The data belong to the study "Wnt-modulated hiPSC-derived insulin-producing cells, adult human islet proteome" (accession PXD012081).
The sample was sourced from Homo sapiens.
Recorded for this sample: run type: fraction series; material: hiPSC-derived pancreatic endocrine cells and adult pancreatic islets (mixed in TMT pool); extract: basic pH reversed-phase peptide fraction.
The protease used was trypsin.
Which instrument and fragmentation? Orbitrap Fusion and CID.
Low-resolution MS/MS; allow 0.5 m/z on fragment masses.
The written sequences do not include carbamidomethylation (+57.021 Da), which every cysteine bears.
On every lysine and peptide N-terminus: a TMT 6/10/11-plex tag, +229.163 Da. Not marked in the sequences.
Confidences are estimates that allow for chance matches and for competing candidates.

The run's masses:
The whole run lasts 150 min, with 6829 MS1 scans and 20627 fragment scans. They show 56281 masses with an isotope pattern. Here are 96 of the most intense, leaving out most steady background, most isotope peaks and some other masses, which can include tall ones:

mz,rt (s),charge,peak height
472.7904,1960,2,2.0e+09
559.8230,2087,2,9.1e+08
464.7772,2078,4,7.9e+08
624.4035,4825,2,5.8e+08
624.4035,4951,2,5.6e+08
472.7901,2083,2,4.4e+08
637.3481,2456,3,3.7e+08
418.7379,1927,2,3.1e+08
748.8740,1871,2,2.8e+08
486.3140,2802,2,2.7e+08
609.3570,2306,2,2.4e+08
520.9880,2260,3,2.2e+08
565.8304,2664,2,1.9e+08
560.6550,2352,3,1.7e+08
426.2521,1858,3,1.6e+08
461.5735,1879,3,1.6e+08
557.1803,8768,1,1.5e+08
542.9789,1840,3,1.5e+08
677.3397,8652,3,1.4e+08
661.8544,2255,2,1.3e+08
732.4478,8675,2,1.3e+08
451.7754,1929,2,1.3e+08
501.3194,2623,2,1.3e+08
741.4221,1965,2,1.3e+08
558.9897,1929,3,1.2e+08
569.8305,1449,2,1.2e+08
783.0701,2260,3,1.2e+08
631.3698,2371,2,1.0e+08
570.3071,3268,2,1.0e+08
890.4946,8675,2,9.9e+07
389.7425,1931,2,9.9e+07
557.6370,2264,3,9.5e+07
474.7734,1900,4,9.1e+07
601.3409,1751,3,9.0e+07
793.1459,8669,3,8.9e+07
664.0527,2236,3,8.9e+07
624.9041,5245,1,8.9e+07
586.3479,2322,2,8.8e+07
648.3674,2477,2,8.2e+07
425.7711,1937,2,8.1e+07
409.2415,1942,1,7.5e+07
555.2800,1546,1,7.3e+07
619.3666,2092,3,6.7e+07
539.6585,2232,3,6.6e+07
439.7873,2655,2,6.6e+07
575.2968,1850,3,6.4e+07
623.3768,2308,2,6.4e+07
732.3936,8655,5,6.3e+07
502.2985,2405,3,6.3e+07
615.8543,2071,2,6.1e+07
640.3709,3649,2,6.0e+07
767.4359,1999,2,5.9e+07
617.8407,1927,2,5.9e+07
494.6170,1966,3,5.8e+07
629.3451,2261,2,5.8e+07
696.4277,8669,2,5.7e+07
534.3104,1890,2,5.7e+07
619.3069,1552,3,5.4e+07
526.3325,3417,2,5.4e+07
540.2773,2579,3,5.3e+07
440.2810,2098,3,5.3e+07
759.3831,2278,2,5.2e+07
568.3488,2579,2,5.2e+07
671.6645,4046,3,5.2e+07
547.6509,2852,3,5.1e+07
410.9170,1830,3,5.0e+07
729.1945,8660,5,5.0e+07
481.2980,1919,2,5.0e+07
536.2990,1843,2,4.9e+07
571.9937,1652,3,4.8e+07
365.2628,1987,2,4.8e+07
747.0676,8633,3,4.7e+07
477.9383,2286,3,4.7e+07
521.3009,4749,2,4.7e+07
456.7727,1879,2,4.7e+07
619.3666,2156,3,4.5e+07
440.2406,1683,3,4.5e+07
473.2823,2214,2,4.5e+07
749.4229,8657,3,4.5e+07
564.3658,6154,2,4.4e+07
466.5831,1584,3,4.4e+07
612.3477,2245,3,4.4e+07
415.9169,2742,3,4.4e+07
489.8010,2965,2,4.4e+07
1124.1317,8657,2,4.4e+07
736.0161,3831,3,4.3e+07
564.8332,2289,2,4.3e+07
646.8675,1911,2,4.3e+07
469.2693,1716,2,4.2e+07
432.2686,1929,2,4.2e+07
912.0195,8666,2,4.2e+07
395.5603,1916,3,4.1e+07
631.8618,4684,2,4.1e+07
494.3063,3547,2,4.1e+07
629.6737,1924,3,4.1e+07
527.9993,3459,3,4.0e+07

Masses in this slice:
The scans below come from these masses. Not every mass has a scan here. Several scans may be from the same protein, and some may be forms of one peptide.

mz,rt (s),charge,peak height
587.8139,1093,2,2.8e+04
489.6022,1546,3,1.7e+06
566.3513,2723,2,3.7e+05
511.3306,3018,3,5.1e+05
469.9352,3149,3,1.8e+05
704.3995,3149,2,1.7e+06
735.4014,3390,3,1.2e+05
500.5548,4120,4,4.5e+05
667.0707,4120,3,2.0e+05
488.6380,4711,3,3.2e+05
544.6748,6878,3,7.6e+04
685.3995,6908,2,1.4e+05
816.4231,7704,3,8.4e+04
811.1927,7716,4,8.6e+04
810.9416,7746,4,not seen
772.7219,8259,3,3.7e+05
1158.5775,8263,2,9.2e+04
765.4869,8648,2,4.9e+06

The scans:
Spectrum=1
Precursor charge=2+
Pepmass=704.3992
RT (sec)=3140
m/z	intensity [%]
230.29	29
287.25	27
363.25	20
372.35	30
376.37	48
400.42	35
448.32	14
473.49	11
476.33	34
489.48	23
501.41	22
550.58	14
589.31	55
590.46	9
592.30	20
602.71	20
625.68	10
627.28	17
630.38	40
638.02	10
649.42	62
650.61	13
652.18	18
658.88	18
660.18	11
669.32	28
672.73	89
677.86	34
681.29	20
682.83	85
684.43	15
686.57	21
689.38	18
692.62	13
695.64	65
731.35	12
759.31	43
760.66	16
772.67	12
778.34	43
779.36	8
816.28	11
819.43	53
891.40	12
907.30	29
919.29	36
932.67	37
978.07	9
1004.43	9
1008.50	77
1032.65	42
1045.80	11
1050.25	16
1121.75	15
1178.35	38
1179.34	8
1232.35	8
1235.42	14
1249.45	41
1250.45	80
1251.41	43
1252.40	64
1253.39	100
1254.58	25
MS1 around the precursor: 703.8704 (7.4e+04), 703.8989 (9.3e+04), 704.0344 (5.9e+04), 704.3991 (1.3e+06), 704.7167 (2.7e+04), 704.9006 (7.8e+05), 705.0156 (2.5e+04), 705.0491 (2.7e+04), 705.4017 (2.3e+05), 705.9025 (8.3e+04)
Peak annotations: [(376.37, "y1"), (489.48, "y2"), (649.42, "y3"), (778.34, "y4"), (907.30, "y5"), (1008.50, "y6"), (1121.75, "y7"), (287.25, "b1"), (400.42, "b2"), (501.41, "b3"), (630.38, "b4"), (759.31, "b5"), (919.29, "b6"), (1032.65, "b7"), (372.35, "a2"), (473.49, "a3"), (695.64, "prec-H2O++"), (650.61, "y3 13C"), (779.36, "y4 13C")]
Possible peptides:
1. GITEECLK	99%
Protein: Apoptotic chromatin condensation inducer in the nucleus (ACIN1, Q9UKV3)

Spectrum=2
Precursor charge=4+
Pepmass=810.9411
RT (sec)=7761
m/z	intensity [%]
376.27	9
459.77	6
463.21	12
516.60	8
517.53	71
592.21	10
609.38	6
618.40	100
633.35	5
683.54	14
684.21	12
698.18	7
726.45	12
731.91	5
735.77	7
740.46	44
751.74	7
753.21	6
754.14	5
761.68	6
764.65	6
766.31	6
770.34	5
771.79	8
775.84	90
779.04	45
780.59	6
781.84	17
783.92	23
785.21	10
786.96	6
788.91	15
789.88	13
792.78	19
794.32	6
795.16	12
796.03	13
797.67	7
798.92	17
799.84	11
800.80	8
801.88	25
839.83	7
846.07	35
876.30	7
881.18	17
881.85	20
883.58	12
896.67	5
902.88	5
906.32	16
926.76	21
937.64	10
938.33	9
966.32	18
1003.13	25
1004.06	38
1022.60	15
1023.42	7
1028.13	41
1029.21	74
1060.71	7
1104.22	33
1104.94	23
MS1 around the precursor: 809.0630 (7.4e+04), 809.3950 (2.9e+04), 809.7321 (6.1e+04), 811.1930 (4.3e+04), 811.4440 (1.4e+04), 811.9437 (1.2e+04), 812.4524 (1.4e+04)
Peak annotations: [(376.27, "y1"), (463.21, "y2"), (592.21, "y3"), (906.32, "y6"), (846.07, "y12++"), (881.85, "y13++"), (938.33, "y14++"), (1004.06, "y15++"), (1104.94, "y17++"), (966.32, "y21+++"), (459.77, "b4++"), (517.53, "b5++"), (618.40, "b7++"), (740.46, "b9++"), (775.84, "b10++"), (839.83, "b12++"), (779.04, "b16+++")]
Possible peptides:
1. DSKEDSDMLAAGGKIESNLESK	99%
Protein: Reticulon-4 (RTN4, Q9NQC3)

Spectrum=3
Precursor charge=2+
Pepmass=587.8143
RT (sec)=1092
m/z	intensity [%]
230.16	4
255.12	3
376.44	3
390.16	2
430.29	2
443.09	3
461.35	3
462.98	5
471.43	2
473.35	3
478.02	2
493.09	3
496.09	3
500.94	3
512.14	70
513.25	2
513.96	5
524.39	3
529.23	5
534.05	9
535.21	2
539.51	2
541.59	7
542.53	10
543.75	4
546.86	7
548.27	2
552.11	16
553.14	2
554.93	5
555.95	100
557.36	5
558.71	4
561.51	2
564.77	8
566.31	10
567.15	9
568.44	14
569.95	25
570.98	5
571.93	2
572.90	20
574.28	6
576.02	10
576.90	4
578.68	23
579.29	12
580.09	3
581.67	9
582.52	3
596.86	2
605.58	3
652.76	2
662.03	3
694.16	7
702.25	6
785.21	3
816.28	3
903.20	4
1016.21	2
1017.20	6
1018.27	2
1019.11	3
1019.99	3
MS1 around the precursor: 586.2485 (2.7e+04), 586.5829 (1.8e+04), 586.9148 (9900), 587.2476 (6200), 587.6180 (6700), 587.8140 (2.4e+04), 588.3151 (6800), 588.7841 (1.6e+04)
Peak annotations: [(473.35, "y4"), (390.16, "b1"), (461.35, "b2"), (574.28, "b3"), (702.25, "b4"), (816.28, "b5"), (255.12, "y2-NH3"), (578.68, "prec-H2O++")]
Possible peptides:
1. CALQNSPR	99%
Protein: Terminal uridylyltransferase 4 (TUT4, Q5TAX3)

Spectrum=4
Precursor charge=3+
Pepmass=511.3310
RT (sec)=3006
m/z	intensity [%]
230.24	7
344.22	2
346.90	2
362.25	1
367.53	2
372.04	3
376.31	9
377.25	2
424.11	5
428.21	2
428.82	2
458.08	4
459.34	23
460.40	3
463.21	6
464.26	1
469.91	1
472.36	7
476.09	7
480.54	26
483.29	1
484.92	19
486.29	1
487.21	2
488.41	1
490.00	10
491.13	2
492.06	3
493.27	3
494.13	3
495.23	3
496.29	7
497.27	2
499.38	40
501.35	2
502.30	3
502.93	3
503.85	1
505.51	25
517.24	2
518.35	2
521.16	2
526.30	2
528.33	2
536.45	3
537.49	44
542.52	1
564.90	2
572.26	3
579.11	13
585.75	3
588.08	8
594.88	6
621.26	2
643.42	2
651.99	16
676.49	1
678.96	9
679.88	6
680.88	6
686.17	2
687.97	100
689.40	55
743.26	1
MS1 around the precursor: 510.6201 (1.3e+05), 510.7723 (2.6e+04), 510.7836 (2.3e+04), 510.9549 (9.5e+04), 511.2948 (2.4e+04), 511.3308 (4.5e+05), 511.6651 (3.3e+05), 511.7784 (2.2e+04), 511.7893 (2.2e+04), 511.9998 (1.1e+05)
Peak annotations: [(376.31, "y1"), (537.49, "y5++"), (594.88, "y6++"), (344.22, "b1"), (459.34, "b2"), (572.26, "b3"), (579.11, "b6++"), (505.51, "prec-H2O+++"), (377.25, "y1 13C"), (460.40, "b2 13C")]
Possible peptides:
1. NDLNLKK	99%
Protein: Desmoplakin (DSP, P15924)

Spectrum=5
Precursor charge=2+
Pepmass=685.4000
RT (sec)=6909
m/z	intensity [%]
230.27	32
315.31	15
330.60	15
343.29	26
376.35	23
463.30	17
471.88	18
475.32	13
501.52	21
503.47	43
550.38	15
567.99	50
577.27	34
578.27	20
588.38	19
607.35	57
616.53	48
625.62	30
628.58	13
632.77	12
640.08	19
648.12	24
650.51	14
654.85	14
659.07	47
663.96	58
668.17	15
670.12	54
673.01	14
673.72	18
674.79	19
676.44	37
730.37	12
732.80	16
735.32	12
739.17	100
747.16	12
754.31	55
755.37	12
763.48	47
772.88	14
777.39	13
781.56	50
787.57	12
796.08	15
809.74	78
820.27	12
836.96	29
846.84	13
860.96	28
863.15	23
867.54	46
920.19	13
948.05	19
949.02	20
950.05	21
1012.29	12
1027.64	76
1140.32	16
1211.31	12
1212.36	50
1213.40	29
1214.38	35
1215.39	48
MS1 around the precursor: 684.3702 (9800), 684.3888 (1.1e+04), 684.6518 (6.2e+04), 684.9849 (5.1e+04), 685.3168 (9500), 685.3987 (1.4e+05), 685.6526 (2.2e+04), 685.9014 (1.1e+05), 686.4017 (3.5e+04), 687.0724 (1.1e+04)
Peak annotations: [(376.35, "y1"), (463.30, "y2"), (550.38, "y3"), (607.35, "y4"), (754.31, "y5"), (867.54, "y6"), (1027.64, "y7"), (343.29, "b1"), (503.47, "b2"), (616.53, "b3"), (763.48, "b4"), (315.31, "a1"), (475.32, "a2"), (588.38, "a3"), (676.44, "prec-H2O++"), (755.37, "y5 13C")]
Possible peptides:
1. LCLFGSSK	99%
Protein: Terminal uridylyltransferase 4 (TUT4, Q5TAX3)

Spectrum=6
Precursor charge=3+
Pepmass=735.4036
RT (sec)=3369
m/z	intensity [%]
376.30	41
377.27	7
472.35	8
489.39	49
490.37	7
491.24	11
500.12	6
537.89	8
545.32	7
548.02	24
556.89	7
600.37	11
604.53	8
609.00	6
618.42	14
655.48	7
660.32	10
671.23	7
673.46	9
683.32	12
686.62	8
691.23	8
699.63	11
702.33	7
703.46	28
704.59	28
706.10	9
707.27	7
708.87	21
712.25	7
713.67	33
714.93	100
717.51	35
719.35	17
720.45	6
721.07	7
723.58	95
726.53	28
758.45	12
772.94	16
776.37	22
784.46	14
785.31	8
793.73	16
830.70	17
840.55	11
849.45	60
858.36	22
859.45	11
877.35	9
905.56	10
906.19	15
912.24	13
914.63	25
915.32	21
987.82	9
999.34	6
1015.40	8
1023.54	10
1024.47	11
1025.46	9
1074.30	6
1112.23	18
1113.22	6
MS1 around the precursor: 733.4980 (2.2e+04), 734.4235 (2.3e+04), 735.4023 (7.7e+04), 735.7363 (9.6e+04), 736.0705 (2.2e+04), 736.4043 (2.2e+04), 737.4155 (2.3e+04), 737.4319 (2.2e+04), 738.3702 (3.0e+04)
Peak annotations: [(376.30, "y1"), (489.39, "y2"), (618.42, "y3"), (719.35, "y4"), (776.37, "y5"), (877.35, "y6"), (683.32, "b4"), (784.46, "b5"), (912.24, "b6"), (999.34, "b7"), (556.89, "b8++"), (714.93, "b11++"), (793.73, "b13++"), (758.45, "y5-H2O"), (849.45, "b14-H2O++"), (472.35, "b2 or y2-NH3"), (600.37, "b9++ or y3-H2O"), (377.27, "y1 13C"), (490.37, "y2 13C"), (720.45, "y4 13C"), (785.31, "b5 13C")]
Possible peptides:
1. QNPNTQSLSQTGTELK	99%
Protein: ATP-dependent DNA helicase DDX11 (DDX11, Q96FC9) (or a close relative)

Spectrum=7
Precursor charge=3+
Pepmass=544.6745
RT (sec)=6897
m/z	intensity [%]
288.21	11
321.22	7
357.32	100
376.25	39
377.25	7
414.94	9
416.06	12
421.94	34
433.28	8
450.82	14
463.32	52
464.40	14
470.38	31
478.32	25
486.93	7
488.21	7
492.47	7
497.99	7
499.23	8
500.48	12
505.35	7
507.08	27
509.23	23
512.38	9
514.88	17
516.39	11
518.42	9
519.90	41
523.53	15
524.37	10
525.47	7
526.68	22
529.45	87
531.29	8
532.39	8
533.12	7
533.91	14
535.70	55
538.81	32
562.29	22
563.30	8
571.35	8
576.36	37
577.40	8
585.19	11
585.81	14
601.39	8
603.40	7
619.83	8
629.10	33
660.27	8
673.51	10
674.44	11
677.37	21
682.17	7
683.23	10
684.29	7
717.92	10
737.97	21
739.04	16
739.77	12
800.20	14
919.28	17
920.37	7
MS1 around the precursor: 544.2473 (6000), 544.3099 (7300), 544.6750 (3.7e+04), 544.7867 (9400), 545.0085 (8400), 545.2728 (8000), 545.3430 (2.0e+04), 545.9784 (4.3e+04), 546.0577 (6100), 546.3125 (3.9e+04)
Peak annotations: [(376.25, "y1"), (463.32, "y2"), (576.36, "y3"), (677.37, "y4"), (357.32, "b4++"), (421.94, "b5++"), (478.32, "b6++"), (585.81, "b8++"), (629.10, "b9++"), (519.90, "b7-H2O++"), (619.83, "b9-H2O++"), (538.81, "prec-H2O+++"), (377.25, "y1 13C"), (464.40, "y2 13C"), (577.40, "y3 13C")]
Possible peptides:
1. RVLDELTLSK	98%
Protein: Keratin, type I cytoskeletal 13 (KRT13, P13646) (or a close relative), a common contaminant

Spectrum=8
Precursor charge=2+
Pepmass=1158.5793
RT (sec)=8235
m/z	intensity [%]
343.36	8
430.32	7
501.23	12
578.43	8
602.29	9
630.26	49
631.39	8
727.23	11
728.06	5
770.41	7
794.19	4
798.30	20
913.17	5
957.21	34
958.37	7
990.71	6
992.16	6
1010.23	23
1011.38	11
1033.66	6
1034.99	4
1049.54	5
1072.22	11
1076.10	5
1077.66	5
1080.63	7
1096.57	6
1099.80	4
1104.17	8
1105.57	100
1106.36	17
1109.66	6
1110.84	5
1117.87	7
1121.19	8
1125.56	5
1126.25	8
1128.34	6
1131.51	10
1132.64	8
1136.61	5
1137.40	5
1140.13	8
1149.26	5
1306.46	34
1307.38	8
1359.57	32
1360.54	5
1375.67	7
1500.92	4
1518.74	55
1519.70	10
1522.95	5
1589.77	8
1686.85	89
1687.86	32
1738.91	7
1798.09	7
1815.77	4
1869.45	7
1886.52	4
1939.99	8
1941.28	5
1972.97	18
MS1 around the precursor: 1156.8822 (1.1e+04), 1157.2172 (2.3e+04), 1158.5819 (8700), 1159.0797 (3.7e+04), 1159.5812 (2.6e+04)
Peak annotations: [(578.43, "y3"), (794.19, "y5"), (957.21, "y6"), (1072.22, "y7"), (1306.46, "y9"), (1518.74, "y11"), (1589.77, "y12"), (1686.85, "y13"), (1815.77, "y14"), (343.36, "b1"), (501.23, "b3"), (630.26, "b4"), (727.23, "b5"), (798.30, "b6"), (1010.23, "b8"), (1359.57, "b11"), (1738.91, "b14"), (602.29, "a4"), (770.41, "a6"), (631.39, "b4 13C"), (728.06, "b5 13C"), (958.37, "y6 13C"), (1011.38, "b8 13C"), (1307.38, "y9 13C"), (1360.54, "b11 13C"), (1519.70, "y11 13C"), (1687.86, "y13 13C")]
Possible peptides:
1. LSAEPAPDFSDYSEMAK	99%
Protein: Reticulon-4 (RTN4, Q9NQC3)

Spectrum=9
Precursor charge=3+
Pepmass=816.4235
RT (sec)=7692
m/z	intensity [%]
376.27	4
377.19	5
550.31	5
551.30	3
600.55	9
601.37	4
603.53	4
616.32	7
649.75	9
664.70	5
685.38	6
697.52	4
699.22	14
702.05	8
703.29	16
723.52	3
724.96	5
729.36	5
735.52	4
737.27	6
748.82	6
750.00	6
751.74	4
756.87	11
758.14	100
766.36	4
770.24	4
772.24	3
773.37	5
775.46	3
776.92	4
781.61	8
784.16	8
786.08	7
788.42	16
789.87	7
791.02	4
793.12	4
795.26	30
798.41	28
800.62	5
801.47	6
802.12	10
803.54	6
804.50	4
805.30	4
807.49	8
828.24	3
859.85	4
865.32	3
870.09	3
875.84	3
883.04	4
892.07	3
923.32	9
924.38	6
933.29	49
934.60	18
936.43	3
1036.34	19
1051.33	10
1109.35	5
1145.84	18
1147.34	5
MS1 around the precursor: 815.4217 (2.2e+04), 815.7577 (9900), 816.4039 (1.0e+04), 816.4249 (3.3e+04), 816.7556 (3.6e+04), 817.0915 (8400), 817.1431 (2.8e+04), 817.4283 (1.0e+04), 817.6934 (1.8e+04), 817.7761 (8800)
Peak annotations: [(933.29, "y7"), (729.36, "b5"), (758.14, "b12++"), (600.55, "b4 or b9++")]
Possible peptides:
1. ALGEEVTRDQADPQCLFLR	90%
Protein: Spectrin beta chain, non-erythrocytic 2 (SPTBN2, O15020)

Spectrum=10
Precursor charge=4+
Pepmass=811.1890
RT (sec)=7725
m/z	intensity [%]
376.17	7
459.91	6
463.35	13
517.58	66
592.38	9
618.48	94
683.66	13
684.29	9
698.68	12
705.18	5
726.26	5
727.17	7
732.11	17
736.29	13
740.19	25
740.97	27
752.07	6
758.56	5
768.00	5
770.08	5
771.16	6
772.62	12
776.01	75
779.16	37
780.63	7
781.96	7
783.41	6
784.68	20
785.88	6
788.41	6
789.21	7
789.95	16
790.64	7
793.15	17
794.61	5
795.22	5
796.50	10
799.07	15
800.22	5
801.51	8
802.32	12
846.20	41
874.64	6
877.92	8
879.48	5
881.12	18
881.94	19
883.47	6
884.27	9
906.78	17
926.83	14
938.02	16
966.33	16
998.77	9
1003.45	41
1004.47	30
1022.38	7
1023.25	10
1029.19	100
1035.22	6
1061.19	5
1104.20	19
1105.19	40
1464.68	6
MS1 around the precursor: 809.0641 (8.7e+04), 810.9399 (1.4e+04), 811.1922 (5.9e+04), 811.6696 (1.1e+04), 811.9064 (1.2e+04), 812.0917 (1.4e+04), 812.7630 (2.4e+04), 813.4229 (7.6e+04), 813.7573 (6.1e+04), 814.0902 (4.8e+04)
Peak annotations: [(463.35, "y2"), (592.38, "y3"), (906.78, "y6"), (846.20, "y12++"), (881.94, "y13++"), (1003.45, "y15++"), (1061.19, "y16++"), (459.91, "b4++"), (517.58, "b5++"), (618.48, "b7++"), (684.29, "b8++"), (776.01, "b10++"), (698.68, "b14+++"), (736.29, "b15+++"), (884.27, "b19+++"), (772.62, "b3-NH3")]
Possible peptides:
1. DSKEDSDMLAAGGKIESNLESK isolated at M+1	45%
Protein: Reticulon-4 (RTN4, Q9NQC3), if the peptide is right

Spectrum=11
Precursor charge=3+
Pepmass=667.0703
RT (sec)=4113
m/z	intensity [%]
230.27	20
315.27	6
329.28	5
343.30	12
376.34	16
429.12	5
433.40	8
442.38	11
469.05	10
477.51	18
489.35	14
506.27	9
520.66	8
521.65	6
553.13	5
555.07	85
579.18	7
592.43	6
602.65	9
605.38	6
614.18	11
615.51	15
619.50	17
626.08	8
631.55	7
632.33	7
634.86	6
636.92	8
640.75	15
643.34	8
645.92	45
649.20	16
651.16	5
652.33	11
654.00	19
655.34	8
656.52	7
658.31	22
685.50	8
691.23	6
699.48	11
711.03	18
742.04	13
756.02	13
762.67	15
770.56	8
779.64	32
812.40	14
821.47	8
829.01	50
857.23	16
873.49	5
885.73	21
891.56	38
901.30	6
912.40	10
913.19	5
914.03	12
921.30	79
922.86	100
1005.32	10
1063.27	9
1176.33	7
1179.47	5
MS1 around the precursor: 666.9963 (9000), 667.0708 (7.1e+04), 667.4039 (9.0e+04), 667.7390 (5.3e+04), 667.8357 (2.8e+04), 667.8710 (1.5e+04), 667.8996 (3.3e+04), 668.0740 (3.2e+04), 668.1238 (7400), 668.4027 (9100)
Peak annotations: [(376.34, "y1"), (489.35, "y2"), (891.56, "y5"), (711.03, "y8++"), (779.64, "y9++"), (829.01, "y10++"), (553.13, "y10+++"), (343.30, "b1"), (442.38, "b2"), (469.05, "b4++"), (555.07, "b6++"), (619.50, "b7++"), (699.48, "b8++"), (756.02, "b9++"), (812.40, "b10++"), (873.49, "y5-H2O"), (770.56, "y9-H2O++"), (315.27, "a1")]
Possible peptides:
1. IVHKGDECILK	99%
Protein: Desmoplakin (DSP, P15924)

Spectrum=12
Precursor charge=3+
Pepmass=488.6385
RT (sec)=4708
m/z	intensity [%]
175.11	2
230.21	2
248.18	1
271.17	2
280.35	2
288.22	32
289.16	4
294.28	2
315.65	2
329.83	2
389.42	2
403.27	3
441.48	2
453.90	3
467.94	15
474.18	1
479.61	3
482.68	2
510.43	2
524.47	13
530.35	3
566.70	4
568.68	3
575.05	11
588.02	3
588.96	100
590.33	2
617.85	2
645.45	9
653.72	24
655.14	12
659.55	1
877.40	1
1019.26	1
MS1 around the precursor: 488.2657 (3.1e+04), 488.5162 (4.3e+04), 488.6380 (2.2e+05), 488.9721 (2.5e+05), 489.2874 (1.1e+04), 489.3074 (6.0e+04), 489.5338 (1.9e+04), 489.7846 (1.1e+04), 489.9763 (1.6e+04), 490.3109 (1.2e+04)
Peak annotations: [(175.11, "y1"), (288.22, "y2"), (530.35, "y4"), (403.27, "b3++"), (467.94, "b4++"), (524.47, "b5++"), (588.96, "b6++"), (645.45, "b7++"), (271.17, "y2-NH3")]
Possible peptides:
1. KAFEIELR	99%
Protein: PDZ domain-containing protein GIPC2 (GIPC2, Q8TF65)

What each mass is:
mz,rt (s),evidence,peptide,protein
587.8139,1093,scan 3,CALQNSPR,TUT4
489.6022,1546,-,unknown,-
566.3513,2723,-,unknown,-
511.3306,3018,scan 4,NDLNLKK,DSP
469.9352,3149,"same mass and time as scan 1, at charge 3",GITEECLK,ACIN1
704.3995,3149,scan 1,GITEECLK,ACIN1
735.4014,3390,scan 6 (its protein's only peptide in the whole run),QNPNTQSLSQTGTELK,DDX11 (or a close relative) (rests on one peptide)
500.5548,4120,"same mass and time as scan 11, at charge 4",IVHKGDECILK,DSP
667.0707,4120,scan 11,IVHKGDECILK,DSP
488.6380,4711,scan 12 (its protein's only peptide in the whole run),KAFEIELR,GIPC2 (rests on one peptide)
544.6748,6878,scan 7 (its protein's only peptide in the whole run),RVLDELTLSK,"KRT13 (or a close relative), a contaminant (rests on one peptide)"
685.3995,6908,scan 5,LCLFGSSK,TUT4
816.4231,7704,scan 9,ALGEEVTRDQADPQCLFLR,SPTBN2
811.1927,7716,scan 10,DSKEDSDMLAAGGKIESNLESK isolated at M+1 (only a guess),"RTN4, if the peptide is right"
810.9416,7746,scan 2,DSKEDSDMLAAGGKIESNLESK,RTN4
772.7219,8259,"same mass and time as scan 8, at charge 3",LSAEPAPDFSDYSEMAK,RTN4
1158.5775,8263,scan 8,LSAEPAPDFSDYSEMAK,RTN4
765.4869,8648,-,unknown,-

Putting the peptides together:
- Scans 2 and 8: 2 peptides of Reticulon-4 (RTN4, Q9NQC3). These scans cover residues 398-419 and 707-723 of its 1192 residues. Scan 10 may belong here too.
- Scans 3 and 5: 2 peptides of Terminal uridylyltransferase 4 (TUT4, Q5TAX3). These scans cover residues 204-211 and 993-1000 of its 1644 residues.
- Scans 4 and 11: 2 peptides of Desmoplakin (DSP, P15924). These scans cover residues 475-485 and 816-822 of its 2871 residues.